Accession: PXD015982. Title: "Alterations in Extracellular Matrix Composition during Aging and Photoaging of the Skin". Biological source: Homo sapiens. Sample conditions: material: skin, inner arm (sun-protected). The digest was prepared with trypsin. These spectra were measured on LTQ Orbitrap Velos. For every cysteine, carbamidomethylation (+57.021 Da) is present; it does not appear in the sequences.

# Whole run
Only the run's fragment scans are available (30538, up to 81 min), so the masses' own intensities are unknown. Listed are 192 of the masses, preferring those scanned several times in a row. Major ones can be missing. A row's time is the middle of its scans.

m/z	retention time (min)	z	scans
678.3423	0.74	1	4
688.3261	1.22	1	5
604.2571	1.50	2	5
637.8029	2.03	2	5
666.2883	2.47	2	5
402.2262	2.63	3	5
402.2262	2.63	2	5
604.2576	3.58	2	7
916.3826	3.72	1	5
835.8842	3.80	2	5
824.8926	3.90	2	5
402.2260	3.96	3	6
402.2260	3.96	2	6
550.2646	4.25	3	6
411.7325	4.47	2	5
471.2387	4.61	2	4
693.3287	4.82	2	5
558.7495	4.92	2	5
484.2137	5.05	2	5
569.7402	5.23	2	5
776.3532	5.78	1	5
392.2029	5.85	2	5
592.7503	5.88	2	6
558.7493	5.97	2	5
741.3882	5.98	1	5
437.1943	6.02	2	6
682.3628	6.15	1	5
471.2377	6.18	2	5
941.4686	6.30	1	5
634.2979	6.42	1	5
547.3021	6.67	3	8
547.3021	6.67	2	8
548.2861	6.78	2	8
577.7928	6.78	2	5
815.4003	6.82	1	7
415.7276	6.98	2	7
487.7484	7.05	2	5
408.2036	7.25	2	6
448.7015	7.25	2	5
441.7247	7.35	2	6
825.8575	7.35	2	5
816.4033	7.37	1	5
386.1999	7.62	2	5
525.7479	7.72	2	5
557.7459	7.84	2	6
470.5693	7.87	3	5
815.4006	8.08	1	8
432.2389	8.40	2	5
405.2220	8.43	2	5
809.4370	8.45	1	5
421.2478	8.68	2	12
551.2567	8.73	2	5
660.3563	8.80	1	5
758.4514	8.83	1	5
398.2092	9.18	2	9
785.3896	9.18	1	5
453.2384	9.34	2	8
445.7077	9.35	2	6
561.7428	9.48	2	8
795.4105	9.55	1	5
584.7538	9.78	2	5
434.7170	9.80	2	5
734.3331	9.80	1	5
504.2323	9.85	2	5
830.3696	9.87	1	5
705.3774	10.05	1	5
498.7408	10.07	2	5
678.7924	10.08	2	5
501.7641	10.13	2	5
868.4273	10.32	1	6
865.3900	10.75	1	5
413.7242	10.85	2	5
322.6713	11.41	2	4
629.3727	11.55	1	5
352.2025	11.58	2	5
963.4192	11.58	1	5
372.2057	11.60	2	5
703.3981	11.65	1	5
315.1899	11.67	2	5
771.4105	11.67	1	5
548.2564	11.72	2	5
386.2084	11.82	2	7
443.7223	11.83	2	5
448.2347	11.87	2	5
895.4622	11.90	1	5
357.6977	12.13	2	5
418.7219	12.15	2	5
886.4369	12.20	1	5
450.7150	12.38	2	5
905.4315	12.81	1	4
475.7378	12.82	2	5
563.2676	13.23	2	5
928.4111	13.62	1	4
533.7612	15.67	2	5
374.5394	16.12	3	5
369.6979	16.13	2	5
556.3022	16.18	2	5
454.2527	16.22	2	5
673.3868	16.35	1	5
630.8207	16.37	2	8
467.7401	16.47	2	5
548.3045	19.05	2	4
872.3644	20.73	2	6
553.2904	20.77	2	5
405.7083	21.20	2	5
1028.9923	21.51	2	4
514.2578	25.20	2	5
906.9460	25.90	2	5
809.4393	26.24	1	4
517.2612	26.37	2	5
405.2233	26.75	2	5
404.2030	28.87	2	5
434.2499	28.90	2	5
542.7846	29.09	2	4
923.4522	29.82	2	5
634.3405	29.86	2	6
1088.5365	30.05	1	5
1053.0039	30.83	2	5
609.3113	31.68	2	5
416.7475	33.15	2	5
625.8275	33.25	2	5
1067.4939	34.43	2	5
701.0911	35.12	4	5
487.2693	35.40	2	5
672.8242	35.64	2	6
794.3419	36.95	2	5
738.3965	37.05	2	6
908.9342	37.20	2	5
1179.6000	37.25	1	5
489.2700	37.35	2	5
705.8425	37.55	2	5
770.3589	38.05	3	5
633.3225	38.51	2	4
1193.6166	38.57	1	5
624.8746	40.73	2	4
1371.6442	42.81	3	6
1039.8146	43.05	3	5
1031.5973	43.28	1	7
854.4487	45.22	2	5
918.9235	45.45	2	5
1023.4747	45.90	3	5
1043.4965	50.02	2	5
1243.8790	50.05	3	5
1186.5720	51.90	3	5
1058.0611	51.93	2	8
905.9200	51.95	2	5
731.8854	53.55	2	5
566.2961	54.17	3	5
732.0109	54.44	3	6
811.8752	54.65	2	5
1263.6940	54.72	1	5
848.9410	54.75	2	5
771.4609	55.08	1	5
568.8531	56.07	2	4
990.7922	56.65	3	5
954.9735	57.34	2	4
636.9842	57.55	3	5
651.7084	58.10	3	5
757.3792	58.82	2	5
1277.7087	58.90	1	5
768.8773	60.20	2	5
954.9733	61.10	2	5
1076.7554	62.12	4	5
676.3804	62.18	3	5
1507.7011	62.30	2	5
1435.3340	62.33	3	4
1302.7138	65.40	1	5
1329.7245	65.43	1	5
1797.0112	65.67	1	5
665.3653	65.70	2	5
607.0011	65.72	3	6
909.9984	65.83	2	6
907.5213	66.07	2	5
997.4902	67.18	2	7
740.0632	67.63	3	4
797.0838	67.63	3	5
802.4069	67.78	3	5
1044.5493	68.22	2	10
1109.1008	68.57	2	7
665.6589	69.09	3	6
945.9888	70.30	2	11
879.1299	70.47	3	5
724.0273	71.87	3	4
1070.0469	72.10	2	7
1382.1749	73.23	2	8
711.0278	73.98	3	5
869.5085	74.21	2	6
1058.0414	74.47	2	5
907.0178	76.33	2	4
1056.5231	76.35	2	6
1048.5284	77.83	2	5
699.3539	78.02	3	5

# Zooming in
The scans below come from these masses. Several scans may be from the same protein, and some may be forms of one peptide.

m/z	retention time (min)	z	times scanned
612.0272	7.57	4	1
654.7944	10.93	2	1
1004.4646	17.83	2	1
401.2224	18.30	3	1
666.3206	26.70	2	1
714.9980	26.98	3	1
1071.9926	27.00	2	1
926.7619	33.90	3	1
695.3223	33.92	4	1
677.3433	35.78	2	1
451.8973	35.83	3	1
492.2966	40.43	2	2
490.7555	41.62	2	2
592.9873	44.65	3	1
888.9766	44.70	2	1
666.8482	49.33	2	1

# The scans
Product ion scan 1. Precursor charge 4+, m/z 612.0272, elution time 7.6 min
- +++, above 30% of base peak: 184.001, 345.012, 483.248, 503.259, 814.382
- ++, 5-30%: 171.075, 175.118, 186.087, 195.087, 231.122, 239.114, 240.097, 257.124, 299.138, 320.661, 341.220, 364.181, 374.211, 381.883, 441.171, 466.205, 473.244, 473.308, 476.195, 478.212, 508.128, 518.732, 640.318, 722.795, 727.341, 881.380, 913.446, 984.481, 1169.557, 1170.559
Peak annotations:
y1 175.118
GQ internal 186.087
HG internal 195.087
TH internal 239.114
GQA internal 257.124
y5^2+ 320.661
y6^2+ 364.181
y3 374.211
SSHE internal 441.171
HEQA internal 466.205
y4 503.259
y5 640.318
b14-17^2+ 722.795
y6 727.341
y7 814.382
y8 913.446
y9 984.481
y11 1169.557
y11 iso1 1170.559
Matches:
1) QSGTHHTESSSHGQAVSSHEQAR | 90%
From: Filaggrin (FLG, P20930)

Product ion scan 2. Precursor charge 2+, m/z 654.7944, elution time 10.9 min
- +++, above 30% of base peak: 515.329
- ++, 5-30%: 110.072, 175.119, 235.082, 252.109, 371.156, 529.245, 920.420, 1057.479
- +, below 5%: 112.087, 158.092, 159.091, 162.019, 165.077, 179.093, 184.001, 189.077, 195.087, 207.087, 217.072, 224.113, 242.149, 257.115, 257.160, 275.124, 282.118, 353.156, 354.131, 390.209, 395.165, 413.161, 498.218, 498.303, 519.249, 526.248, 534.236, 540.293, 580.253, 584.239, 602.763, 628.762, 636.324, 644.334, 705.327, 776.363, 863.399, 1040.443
Peak annotations:
imm H 110.072
imm R-17 112.087
y1-17 158.092
imm W 159.091
y1 175.119
HG internal 195.087
a2 224.113
b2-17 235.082
b2 252.109
HH internal 275.124
HGS internal 282.118
HGSA internal 353.156
b3-18 371.156
y3 390.209
y4 519.249
y9^2+ 529.245
y5 705.327
y6 776.363
y7 863.399
y8 920.420
y9-17 1040.443
y9 1057.479
Matches:
1) NHHGSAWEQSR | 99%
From: Filaggrin (FLG, P20930)

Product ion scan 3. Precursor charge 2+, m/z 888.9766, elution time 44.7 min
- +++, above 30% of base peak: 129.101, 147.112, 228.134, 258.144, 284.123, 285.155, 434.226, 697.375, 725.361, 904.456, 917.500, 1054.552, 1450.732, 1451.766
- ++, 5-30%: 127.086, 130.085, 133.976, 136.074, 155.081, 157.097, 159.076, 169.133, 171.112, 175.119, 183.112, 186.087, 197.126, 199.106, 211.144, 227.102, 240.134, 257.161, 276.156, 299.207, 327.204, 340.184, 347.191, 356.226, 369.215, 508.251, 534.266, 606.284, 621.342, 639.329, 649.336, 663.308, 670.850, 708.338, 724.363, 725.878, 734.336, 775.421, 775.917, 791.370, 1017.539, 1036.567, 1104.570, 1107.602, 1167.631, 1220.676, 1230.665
Peak annotations:
GP-28 internal 127.086
y1-18 129.101
y1-17 130.085
y1 147.112
GP internal 155.081
GV internal 157.097
SA internal 159.076
PE-28 internal 199.106
PE internal 227.102
b3 228.134
y2-18 258.144
y2 276.156
GPE internal 284.123
a4 299.207
b4 327.204
PEL internal 340.184
y3 347.191
y4 434.226
LHEQ internal 508.251
PELHE internal 606.284
y12^2+ 697.375
y13^2+ 725.878
y14^2+ 775.421
y14^2+ iso1 775.917
y8 917.500
y9 1054.552
y10 1167.631
b12 1230.665
y13 1450.732
Matches:
1) AGVVGPELHEQLLSAEK | 99%
From: Plectin (PLEC, Q15149)

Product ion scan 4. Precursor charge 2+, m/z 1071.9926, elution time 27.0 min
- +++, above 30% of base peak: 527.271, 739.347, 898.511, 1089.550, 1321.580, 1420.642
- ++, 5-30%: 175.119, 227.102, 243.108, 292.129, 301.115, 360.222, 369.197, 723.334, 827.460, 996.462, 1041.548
Peak annotations:
y1 175.119
YQ internal 292.129
b4-18 301.115
y3 369.197
y5 527.271
b7 723.334
y7 739.347
y9 996.462
y12 1321.580
y13 1420.642
Matches:
1) SGSSLYQVSTHEQPDSAHGR | 90%
From: Filaggrin (FLG, P20930)

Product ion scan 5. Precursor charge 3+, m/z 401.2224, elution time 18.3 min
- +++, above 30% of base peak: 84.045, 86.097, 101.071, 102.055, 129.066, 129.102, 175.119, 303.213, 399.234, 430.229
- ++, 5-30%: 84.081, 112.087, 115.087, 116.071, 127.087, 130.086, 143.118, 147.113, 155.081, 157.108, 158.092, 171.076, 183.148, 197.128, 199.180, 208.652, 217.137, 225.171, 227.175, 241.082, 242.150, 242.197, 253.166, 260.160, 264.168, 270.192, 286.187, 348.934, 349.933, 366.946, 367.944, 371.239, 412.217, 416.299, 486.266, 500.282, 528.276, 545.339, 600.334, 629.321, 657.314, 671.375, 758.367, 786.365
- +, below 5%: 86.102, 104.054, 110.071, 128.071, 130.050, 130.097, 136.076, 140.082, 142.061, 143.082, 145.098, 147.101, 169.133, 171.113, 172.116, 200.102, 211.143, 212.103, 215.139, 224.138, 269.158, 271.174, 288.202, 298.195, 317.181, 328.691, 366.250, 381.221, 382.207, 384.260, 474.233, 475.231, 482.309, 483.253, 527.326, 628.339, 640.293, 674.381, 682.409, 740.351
Peak annotations:
imm E-18 84.045
imm K-17 84.081
imm L/I 86.097
imm E 102.055
imm R-17 112.087
b2-17^2+ 127.087
y1-18 157.108
y1-17 158.092
y1 175.119
y3^2+ 208.652
a2 242.197
b2-17 253.166
y4-18^2+ 264.168
b2 270.192
y2-17 286.187
y2 303.213
y5-18^2+ 328.691
a3 371.239
b3-18 381.221
b3-17 382.207
b3 399.234
y3 416.299
a4 500.282
y4-18 527.326
b4 528.276
y4 545.339
a5 629.321
b5-17 640.293
b5 657.314
y5 674.381
a6 758.367
b6 786.365
Matches:
1) RLEEEEIKR | 99%
From: Isoform 3 of Dystonin (DST, Q03001-3)

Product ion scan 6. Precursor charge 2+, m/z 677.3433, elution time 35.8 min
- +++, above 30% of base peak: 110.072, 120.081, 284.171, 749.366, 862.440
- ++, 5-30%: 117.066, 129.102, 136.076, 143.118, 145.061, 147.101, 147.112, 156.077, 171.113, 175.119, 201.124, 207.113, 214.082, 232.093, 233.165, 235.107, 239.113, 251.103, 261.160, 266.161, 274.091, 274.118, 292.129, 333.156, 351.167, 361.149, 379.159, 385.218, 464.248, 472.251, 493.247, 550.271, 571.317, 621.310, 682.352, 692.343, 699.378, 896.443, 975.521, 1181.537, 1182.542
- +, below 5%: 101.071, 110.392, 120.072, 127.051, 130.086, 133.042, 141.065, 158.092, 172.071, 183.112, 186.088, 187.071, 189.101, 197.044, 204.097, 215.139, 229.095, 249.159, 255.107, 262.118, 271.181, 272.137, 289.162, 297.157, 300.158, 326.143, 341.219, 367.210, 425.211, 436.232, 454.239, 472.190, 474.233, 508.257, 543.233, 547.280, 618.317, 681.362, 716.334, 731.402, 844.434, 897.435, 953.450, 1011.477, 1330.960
Peak annotations:
imm Q 101.071
imm H 110.072
a2 117.066
imm F 120.081
b2-18 127.051
y1-18 129.102
y1-17 130.086
imm Y 136.076
b2 145.061
y1 147.112
a3 204.097
SF-28 internal 207.113
b3-18 214.082
b3 232.093
FL-28 internal 233.165
SF internal 235.107
TH internal 239.113
FL internal 261.160
y2-18 266.161
y2 284.171
YQ internal 292.129
STH internal 326.143
a4 351.167
b4-18 361.149
y3-18 367.210
b4 379.159
y3 385.218
VSTH internal 425.211
y4-18 454.239
y4 472.251
b5-18 474.233
y5 571.317
y6-18 681.362
y6-17 682.352
y6 699.378
y7-18 844.434
y7 862.440
y8 975.521
Matches:
1) SGSFLYQVSTHK | 99%
From: Filaggrin (FLG, P20930)

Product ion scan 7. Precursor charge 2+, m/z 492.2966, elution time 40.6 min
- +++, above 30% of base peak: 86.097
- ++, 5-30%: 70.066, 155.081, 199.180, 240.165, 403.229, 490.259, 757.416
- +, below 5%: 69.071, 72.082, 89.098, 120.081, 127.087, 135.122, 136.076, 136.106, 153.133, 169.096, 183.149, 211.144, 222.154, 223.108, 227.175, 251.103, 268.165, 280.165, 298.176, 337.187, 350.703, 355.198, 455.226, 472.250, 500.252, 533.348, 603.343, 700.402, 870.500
Peak annotations:
imm P 70.066
imm L/I 86.097
GP-28 internal 127.087
y1-18 135.122
imm Y 136.076
y1-17 136.106
y1 153.133
GP internal 155.081
PL-28 internal 183.149
a2 199.180
PL internal 211.144
y2-18 222.154
SY-28 internal 223.108
b2 227.175
y2 240.165
SY internal 251.103
LGP internal 268.165
PLS-18 internal 280.165
PLS internal 298.176
y6^2+ 350.703
GPLS internal 355.198
y3 403.229
y4-18 472.250
y4 490.259
y5 603.343
y6 700.402
y7 757.416
y8 870.500
Matches:
1) ILGPLSYSK[+6.0201] | 99%
From: Lumican (LUM, P51884)

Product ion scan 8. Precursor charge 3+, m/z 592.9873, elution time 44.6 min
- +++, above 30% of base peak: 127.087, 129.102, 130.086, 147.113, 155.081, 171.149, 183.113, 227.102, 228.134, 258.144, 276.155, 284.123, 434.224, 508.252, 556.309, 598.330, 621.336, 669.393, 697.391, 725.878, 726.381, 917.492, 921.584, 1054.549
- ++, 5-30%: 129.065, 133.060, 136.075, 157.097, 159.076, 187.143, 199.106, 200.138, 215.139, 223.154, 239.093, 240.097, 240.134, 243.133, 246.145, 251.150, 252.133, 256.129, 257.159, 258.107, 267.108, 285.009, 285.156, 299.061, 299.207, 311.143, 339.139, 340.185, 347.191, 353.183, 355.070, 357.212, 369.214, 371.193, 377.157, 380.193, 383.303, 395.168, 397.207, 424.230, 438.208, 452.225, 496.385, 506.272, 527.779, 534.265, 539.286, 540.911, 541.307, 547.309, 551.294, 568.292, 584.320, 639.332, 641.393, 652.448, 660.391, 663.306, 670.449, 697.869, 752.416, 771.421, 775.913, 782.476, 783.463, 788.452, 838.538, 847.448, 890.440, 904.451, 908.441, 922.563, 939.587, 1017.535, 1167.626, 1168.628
The same neutral mass as scan 3, at another charge and at about the same time. Recurring here: scan 3's y1, y2, y3, y4, y8, y9, y10 and y13^2+.
Peak annotations:
b2 129.065
y1-18 129.102
y1-17 130.086
y1 147.113
a3 200.138
b3 228.134
y2-18 258.144
y2 276.155
GPE internal 284.123
PEL internal 340.185
y3 347.191
EQL-18 internal 353.183
EQL internal 371.193
HEQ-18 internal 377.157
ELH internal 380.193
HEQ internal 395.168
GPEL internal 397.207
y4 434.224
LHEQ internal 508.252
y9^2+ 527.779
y5 547.309
y10^2+ 584.320
y6 660.391
y13^2+ 725.878
y13^2+ iso1 726.381
y7-17 771.421
y7 788.452
y8 917.492
y9 1054.549
y10 1167.626
y10 iso1 1168.628
Matches:
1) AGVVGPELHEQLLSAEK | 99%
From: Plectin (PLEC, Q15149)

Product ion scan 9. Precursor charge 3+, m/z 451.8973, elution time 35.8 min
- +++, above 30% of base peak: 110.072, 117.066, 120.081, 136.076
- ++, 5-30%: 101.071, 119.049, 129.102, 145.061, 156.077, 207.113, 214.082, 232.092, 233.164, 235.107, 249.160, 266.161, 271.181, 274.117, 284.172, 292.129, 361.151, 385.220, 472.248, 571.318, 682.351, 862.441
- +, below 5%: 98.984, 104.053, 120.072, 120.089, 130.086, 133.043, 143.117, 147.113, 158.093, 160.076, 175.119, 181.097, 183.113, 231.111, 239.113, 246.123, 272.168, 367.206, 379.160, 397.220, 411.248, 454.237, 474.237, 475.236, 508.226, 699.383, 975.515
Same neutral mass as scan 6, in a different charge state and at about the same time. Recurring here: that scan's y1, y2, y3, y4, y5, y6, y7 and y8.
Peak annotations:
imm Q 101.071
imm H 110.072
a2 117.066
imm F 120.081
y1-18 129.102
y1-17 130.086
imm Y 136.076
b2 145.061
y1 147.113
SF-28 internal 207.113
b3-18 214.082
b3 232.092
SF internal 235.107
TH internal 239.113
y2-18 266.161
y2 284.172
YQ internal 292.129
b4-18 361.151
y3-18 367.206
b4 379.160
y3 385.220
y4-18 454.237
y4 472.248
b5-18 474.237
y5 571.318
y6-17 682.351
y6 699.383
y7 862.441
y8 975.515
Matches:
1) SGSFLYQVSTHK | 99%
From: Filaggrin (FLG, P20930)

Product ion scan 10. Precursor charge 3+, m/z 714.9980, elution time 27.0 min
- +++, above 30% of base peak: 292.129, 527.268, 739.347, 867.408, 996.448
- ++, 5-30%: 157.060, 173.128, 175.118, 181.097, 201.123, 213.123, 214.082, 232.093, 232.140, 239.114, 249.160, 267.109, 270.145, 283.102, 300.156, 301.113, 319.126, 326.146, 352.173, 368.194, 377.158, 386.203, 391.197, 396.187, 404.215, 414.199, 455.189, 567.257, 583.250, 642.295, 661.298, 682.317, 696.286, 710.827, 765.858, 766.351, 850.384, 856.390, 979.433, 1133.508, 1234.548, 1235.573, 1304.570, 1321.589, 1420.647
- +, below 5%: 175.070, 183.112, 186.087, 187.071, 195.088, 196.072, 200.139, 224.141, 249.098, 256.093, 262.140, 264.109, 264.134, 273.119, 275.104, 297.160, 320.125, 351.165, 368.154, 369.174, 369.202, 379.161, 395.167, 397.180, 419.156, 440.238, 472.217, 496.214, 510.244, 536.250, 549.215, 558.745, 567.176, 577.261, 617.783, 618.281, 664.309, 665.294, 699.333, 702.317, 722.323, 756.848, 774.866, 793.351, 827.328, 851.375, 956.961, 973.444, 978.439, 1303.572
The same neutral mass as scan 4, at another charge and at about the same time. The peaks in common include scan 4's y1, y3, y5, y7, y9, y12 and y13.
Peak annotations:
SS-18 internal 157.060
SL-28 internal 173.128
SS internal 175.070
y1 175.118
SL-18 internal 183.112
HG internal 195.088
SL internal 201.123
b3-18 214.082
b3 232.093
y2 232.140
TH internal 239.114
HE-18 internal 249.098
y5^2+ 264.134
HE internal 267.109
YQ internal 292.129
b4-18 301.113
b4 319.126
STH internal 326.146
y3-17 352.173
THE internal 368.154
y3 369.202
HEQ-18 internal 377.158
YQV internal 391.197
HEQ internal 395.167
b5-18 414.199
y4 440.238
STHE internal 455.189
THEQ internal 496.214
y5-17 510.244
y5 527.268
y10-17^2+ 558.745
y10^2+ 567.257
b6-18 577.261
y11^2+ 617.783
y11^2+ iso1 618.281
y6 642.295
y12^2+ 661.298
y13-17^2+ 702.317
y13^2+ 710.827
y7-17 722.323
y7 739.347
y14-18^2+ 765.858
y14-17^2+ 766.351
y14^2+ 774.866
y8-17 850.384
y15^2+ 856.390
y8 867.408
y9-18 978.439
y9-17 979.433
y9 996.448
y10 1133.508
y11 1234.548
y12-18 1303.572
y12-17 1304.570
y12 1321.589
y13 1420.647
Matches:
1) SGSSLYQVSTHEQPDSAHGR | 99%
From: Filaggrin (FLG, P20930)

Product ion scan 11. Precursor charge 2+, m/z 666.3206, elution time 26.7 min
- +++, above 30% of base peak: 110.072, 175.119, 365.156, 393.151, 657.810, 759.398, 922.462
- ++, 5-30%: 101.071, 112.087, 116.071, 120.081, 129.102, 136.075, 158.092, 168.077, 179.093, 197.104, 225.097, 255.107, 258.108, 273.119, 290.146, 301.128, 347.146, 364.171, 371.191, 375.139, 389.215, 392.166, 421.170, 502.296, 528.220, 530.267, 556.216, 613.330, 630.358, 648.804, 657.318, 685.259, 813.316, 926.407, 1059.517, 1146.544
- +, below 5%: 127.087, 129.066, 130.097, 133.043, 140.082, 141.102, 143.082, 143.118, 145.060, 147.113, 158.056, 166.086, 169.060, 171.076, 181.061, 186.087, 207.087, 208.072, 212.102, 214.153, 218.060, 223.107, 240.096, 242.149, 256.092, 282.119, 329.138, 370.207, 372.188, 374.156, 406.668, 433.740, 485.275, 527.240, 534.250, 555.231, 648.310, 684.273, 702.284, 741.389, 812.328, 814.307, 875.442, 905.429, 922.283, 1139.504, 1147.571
Peak annotations:
a1 101.071
imm H 110.072
imm R-17 112.087
imm Y 136.075
GS internal 145.060
a2 158.092
b2-18 168.077
b2-17 169.060
y1 175.119
b2 186.087
SH-28 internal 197.104
SH-18 internal 207.087
QL-28 internal 214.153
SH internal 225.097
EQ-18 internal 240.096
QL internal 242.149
b3-18 255.107
b3-17 256.092
EQ internal 258.108
b3 273.119
GSH internal 282.119
y2 290.146
HY internal 301.128
EQL internal 371.191
y3-17 372.188
y3 389.215
b4-18 392.166
b4-17 393.151
b7-18^2+ 406.668
YEQ internal 421.170
y4-17 485.275
y4 502.296
y8^2+ 530.267
b5-18 555.231
b5-17 556.216
y5-17 613.330
y5 630.358
prec-18^2+ 657.318
prec-17^2+ 657.810
b6-18 684.273
b6-17 685.259
b6 702.284
y6-18 741.389
y6 759.398
b7-18 812.328
b7-17 813.316
y7-17 905.429
y7 922.462
b8-17 926.407
y8 1059.517
b10-18 1139.504
y9 1146.544
Matches:
1) QGSHYEQLVDR | 99%
From: Filaggrin (FLG, P20930)

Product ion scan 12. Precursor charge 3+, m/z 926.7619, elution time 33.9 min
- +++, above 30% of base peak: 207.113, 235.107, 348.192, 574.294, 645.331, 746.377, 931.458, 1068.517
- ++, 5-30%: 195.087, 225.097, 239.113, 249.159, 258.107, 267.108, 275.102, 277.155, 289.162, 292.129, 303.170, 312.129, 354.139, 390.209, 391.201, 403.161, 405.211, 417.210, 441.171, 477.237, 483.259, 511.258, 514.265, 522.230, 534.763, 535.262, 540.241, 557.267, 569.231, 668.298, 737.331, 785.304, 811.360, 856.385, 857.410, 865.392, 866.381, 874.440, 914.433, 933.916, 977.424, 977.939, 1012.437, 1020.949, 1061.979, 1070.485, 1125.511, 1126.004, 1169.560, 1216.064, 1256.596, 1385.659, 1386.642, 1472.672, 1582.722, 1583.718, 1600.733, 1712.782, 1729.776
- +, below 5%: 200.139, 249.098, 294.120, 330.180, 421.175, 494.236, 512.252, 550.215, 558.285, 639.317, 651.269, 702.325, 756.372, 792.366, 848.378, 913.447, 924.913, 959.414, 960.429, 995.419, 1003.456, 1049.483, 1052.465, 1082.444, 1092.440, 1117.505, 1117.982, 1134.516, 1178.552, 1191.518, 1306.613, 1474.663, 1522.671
Peak annotations:
HG internal 195.087
a2 207.113
SH internal 225.097
b2 235.107
TH internal 239.113
HE-18 internal 249.098
LY-28 internal 249.159
EQ internal 258.107
HE internal 267.108
LY internal 277.155
y3 289.162
YQ internal 292.129
SSH-18 internal 294.120
SSH internal 312.129
b3-18 330.180
b3 348.192
SHE internal 354.139
y4 390.209
LYQ internal 405.211
SSHE internal 441.171
y5 477.237
a4 483.259
b4 511.258
y11^2+ 534.763
y11^2+ iso1 535.262
y6-17 557.267
y6 574.294
b5 639.317
y7 645.331
y8 746.377
y16-17^2+ 792.366
y17-18^2+ 856.385
y9-17 857.410
y17^2+ 865.392
y9 874.440
y10-18 913.447
y10-17 914.433
y18-18^2+ 924.913
y10 931.458
y18^2+ 933.916
y19^2+ 977.424
y20-17^2+ 1012.437
y20^2+ 1020.949
y21-17^2+ 1061.979
y11 1068.517
y21^2+ 1070.485
y22-18^2+ 1125.511
y22-17^2+ 1126.004
y22^2+ 1134.516
y12 1169.560
b10 1178.552
y13 1256.596
b11 1306.613
y15 1472.672
b13 1522.671
y16-18 1582.722
y16-17 1583.718
y16 1600.733
y17 1729.776
Matches:
1) SFLYQVSSHEQSESTHGQTAPSTGGR | 99%
From: Filaggrin (FLG, P20930)

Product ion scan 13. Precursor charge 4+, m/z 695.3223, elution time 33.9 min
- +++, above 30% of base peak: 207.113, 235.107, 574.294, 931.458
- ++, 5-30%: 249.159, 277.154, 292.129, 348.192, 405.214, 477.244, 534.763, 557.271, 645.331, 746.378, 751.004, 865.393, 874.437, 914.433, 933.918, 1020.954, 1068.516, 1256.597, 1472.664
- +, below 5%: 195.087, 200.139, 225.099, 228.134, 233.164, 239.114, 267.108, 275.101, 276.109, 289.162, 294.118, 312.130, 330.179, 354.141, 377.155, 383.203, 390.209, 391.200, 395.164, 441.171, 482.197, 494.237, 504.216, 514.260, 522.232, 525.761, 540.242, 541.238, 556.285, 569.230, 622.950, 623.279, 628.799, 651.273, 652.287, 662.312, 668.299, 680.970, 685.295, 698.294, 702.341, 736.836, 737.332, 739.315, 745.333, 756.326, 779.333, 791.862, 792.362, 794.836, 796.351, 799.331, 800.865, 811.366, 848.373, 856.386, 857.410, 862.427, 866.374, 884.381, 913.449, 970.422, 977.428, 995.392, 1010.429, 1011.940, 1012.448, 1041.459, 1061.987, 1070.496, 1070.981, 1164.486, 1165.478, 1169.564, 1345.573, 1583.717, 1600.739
The same neutral mass as scan 12, in a different charge state and at about the same time. Shared peaks include scan 12's y12, y13, y15, y16, y17^2+, y18^2+, y19^2+ and y20^2+.
Peak annotations:
HG internal 195.087
QV-28 internal 200.139
a2 207.113
SH internal 225.099
QV internal 228.134
b2 235.107
TH internal 239.114
LY-28 internal 249.159
HE internal 267.108
LY internal 277.154
y3 289.162
YQ internal 292.129
SSH-18 internal 294.118
SSH internal 312.130
b3-18 330.179
b3 348.192
SHE internal 354.141
HEQ-18 internal 377.155
y4 390.209
YQV internal 391.200
HEQ internal 395.164
LYQ internal 405.214
SSHE internal 441.171
y5 477.244
SHEQ internal 482.197
y11-18^2+ 525.761
y11^2+ 534.763
y6-18 556.285
y6-17 557.271
y6 574.294
y18^3+ 622.950
y18^3+ iso1 623.279
y13^2+ 628.799
y7 645.331
y20^3+ 680.970
y15^2+ 736.836
y15^2+ iso1 737.332
y8 746.378
y16-18^2+ 791.862
y16-17^2+ 792.362
b14-18^2+ 796.351
y16^2+ 800.865
y17-18^2+ 856.386
y9-17 857.410
y17^2+ 865.393
y9 874.437
y10-18 913.449
y10-17 914.433
y10 931.458
y18^2+ 933.918
y19^2+ 977.428
y20-18^2+ 1011.940
y20-18^2+ iso1 1012.448
y20^2+ 1020.954
y11 1068.516
y12 1169.564
y13 1256.597
y15 1472.664
y16 1600.739
Matches:
1) SFLYQVSSHEQSESTHGQTAPSTGGR | 99%
From: Filaggrin (FLG, P20930)

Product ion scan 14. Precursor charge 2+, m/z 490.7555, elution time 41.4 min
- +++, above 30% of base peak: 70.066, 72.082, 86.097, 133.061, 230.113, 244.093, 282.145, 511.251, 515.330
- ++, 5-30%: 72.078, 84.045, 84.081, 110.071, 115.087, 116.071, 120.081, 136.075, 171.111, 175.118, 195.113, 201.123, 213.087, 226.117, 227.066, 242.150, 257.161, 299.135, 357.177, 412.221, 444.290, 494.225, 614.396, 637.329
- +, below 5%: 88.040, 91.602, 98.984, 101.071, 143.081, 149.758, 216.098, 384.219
Peak annotations: none
Matches: no confident match

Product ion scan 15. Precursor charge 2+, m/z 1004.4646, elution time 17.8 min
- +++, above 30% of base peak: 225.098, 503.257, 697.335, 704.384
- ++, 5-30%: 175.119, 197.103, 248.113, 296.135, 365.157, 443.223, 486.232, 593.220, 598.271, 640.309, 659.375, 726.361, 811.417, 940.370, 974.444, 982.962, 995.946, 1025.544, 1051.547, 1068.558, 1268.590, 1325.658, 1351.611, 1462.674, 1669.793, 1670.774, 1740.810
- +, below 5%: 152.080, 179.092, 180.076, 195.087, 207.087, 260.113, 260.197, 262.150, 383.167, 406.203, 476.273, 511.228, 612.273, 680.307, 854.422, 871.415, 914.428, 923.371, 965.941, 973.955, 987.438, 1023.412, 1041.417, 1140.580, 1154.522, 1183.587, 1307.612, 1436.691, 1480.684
Peak annotations:
y1 175.119
GH internal 195.087
a2 197.103
b2-18 207.087
b2 225.098
y2 262.150
b3 296.135
b4-18 365.157
b4 383.167
y4 406.203
y5-17 486.232
y5 503.257
b5 511.228
y6 640.309
y7-17 680.307
y7 697.335
y8 854.422
b9 940.370
prec-17^2+ 995.946
b10-18 1023.412
b10 1041.417
y10 1068.558
b11 1154.522
y11 1183.587
y14-17 1480.684
Matches:
1) HSASQEGQDTIR[+0.9840]GHPGSSR | 90%
From: Filaggrin (FLG, P20930)

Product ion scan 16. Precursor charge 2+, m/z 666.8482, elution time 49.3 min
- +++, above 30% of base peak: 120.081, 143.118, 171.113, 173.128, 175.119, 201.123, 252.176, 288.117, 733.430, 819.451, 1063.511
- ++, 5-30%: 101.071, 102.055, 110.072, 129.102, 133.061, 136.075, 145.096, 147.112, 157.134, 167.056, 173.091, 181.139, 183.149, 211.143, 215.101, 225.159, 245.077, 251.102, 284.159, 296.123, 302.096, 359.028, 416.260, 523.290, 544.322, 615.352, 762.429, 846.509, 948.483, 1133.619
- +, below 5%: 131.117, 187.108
Peak annotations:
imm Q 101.071
imm E 102.055
imm F 120.081
a2 143.118
b2 171.113
y1 175.119
DEG internal 302.096
y3 416.260
y4 544.322
y5 615.352
y6 762.429
y7 819.451
y8 948.483
y9 1063.511
Matches:
1) GLVDEGFAQQLR | 99%
From: Isoform 3 of Dystonin (DST, Q03001-3)

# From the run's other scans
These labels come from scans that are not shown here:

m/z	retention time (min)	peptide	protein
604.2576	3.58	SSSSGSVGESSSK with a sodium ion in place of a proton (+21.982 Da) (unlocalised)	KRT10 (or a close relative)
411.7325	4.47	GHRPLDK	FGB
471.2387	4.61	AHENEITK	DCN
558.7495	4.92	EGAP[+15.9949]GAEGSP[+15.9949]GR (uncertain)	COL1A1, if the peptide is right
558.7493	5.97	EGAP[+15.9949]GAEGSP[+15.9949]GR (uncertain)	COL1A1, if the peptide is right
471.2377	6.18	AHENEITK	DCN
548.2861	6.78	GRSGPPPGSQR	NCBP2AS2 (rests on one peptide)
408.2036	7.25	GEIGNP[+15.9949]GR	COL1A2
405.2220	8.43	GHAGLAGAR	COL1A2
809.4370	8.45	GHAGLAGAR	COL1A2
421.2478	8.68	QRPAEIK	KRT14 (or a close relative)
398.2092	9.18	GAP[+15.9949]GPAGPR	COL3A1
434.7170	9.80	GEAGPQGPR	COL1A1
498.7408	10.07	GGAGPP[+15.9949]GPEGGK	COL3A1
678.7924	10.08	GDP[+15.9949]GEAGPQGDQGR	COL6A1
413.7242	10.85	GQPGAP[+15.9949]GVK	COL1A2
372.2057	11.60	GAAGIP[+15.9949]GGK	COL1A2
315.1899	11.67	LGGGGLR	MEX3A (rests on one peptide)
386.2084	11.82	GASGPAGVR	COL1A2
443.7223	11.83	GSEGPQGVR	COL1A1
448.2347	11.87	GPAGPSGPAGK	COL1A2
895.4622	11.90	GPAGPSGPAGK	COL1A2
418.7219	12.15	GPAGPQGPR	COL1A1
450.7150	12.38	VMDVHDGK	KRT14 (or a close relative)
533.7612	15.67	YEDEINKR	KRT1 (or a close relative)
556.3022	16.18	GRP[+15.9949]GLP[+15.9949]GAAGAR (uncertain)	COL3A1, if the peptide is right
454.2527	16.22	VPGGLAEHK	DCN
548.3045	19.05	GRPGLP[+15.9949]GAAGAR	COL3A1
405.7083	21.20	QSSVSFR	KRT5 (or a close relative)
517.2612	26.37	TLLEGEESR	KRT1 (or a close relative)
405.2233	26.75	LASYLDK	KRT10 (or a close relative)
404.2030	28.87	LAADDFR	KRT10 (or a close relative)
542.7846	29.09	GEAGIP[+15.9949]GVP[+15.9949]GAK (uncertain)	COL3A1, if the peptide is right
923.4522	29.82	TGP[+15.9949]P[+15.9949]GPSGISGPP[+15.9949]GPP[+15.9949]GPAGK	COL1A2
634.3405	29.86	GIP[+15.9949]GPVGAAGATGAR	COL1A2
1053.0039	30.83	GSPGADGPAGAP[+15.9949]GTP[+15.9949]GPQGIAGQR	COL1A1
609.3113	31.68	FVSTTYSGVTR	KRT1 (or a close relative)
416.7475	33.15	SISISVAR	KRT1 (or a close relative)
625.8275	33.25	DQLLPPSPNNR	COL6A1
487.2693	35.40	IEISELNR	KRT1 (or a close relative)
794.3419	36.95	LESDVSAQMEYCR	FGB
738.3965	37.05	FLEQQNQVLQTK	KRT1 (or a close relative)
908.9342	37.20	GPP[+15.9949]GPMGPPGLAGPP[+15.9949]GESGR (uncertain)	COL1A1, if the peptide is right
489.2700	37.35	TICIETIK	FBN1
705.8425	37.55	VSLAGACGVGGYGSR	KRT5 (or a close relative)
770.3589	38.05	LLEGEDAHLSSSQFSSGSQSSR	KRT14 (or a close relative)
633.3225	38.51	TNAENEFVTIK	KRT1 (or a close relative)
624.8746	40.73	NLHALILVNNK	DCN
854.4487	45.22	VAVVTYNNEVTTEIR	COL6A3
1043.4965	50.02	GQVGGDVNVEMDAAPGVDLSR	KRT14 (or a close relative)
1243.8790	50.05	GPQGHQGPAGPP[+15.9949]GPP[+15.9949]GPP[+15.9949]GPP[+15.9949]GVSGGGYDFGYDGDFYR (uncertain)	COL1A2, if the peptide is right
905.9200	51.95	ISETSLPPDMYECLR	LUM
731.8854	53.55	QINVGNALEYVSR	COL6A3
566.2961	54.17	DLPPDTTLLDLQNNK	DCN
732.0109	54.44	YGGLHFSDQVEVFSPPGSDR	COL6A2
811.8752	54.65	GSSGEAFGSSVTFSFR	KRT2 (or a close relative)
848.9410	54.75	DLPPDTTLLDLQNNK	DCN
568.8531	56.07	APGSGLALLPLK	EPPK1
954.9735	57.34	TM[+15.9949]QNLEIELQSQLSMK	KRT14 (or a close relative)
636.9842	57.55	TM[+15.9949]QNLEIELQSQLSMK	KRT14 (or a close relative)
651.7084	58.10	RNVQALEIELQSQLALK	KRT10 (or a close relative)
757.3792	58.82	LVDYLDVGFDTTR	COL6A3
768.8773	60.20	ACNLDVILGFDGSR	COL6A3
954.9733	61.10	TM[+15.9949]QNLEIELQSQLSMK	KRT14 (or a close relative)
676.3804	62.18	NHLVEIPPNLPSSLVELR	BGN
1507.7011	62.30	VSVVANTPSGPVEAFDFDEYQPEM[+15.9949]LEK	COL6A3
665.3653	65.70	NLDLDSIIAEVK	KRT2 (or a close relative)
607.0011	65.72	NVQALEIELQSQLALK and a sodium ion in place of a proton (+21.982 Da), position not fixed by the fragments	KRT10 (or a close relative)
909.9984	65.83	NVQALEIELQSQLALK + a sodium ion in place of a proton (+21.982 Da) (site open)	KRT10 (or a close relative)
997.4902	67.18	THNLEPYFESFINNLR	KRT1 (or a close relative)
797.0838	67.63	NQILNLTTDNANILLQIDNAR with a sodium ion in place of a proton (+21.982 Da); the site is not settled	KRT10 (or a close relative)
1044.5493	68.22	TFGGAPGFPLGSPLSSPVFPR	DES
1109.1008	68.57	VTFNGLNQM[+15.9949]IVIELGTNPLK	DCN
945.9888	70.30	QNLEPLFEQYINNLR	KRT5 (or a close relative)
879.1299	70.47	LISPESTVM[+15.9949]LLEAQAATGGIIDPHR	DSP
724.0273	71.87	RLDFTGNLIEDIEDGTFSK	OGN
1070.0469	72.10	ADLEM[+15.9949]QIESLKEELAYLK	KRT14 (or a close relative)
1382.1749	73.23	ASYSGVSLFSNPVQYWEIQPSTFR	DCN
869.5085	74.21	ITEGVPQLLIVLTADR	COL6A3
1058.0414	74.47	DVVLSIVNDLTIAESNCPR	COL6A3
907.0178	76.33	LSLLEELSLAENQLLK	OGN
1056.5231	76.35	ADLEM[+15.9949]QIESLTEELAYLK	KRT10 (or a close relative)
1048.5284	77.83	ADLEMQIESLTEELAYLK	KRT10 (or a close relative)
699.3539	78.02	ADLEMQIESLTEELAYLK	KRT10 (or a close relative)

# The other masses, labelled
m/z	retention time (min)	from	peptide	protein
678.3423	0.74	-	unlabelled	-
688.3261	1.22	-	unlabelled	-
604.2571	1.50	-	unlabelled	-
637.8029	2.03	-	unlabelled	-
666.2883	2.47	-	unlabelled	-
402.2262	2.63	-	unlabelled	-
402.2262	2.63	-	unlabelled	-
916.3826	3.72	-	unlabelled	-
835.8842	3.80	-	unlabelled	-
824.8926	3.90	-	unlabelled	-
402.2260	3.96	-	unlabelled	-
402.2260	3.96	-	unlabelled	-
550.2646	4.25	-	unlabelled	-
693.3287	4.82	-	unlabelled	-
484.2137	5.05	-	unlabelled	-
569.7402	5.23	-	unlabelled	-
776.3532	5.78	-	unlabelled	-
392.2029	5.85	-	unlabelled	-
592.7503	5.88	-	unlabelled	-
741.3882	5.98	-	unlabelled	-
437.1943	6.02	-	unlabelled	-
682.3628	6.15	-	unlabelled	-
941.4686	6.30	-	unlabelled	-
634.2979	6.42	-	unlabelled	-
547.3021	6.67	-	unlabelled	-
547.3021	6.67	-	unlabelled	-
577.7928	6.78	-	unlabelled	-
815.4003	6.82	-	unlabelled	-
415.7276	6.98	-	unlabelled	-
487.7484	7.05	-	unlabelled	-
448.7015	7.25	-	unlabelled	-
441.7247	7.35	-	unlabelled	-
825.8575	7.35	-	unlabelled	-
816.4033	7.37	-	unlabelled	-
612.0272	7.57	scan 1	QSGTHHTESSSHGQAVSSHEQAR	FLG
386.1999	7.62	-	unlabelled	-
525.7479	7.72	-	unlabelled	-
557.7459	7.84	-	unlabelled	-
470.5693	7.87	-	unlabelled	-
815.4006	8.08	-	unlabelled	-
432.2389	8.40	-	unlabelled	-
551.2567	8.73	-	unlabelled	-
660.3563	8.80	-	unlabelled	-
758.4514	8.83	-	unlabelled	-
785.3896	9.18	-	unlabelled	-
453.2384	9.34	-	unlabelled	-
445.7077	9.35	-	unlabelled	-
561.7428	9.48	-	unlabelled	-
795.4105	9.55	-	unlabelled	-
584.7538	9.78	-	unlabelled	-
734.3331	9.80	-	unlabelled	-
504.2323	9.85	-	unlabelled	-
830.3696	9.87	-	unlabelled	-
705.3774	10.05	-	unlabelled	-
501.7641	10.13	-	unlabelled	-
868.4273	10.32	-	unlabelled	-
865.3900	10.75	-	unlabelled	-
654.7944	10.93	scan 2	NHHGSAWEQSR	FLG
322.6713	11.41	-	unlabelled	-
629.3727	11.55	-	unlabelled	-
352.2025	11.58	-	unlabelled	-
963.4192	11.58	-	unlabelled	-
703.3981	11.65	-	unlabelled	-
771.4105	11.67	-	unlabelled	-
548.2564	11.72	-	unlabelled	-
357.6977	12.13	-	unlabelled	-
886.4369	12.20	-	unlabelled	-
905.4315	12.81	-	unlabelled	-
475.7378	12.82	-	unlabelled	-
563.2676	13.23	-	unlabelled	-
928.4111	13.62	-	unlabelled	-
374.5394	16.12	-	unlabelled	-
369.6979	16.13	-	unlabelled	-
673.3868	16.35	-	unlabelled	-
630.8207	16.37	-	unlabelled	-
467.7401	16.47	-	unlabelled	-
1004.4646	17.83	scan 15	HSASQEGQDTIR[+0.9840]GHPGSSR	FLG
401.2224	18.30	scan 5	RLEEEEIKR	DST
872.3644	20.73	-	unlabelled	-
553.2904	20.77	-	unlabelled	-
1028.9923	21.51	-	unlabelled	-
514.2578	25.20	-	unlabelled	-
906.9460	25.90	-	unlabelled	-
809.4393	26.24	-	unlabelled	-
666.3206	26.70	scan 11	QGSHYEQLVDR	FLG
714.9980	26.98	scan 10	SGSSLYQVSTHEQPDSAHGR	FLG
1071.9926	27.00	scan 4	SGSSLYQVSTHEQPDSAHGR	FLG
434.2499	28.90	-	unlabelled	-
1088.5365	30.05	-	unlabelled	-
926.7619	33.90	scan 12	SFLYQVSSHEQSESTHGQTAPSTGGR	FLG
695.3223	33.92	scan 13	SFLYQVSSHEQSESTHGQTAPSTGGR	FLG
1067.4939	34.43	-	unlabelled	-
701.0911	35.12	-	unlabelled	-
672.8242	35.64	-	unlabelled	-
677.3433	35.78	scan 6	SGSFLYQVSTHK	FLG
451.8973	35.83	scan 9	SGSFLYQVSTHK	FLG
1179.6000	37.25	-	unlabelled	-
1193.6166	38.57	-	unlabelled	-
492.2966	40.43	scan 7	ILGPLSYSK[+6.0201]	LUM
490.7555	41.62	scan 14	unlabelled	-
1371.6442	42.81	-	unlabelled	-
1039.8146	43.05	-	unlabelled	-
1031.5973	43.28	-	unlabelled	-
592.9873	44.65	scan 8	AGVVGPELHEQLLSAEK	PLEC
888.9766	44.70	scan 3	AGVVGPELHEQLLSAEK	PLEC
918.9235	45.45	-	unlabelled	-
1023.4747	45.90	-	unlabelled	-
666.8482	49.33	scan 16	GLVDEGFAQQLR	DST
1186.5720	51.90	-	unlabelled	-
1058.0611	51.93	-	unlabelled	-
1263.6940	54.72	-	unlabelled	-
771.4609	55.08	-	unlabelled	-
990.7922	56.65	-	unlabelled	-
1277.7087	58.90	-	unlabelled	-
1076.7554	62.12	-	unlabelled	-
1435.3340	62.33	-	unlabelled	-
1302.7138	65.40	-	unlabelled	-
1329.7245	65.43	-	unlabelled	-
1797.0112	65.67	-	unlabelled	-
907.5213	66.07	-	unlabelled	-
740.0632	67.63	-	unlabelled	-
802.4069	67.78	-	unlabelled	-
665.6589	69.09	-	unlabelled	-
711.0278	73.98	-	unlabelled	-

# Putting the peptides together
- Scans 1, 2, 4, 6, 9, 10, 11, 12, 13 and 15: 7 peptides of Filaggrin (FLG, P20930). These scans cover residues 320-330, 465-484, 506-524, 790-801, 1328-1350, 1440-1465 and 2474-2484 of its 4061 residues.
- Scans 5 and 16: 2 peptides of Isoform 3 of Dystonin (DST, Q03001-3). These scans cover residues 1101-1109 and 2507-2518 of its 2649 residues.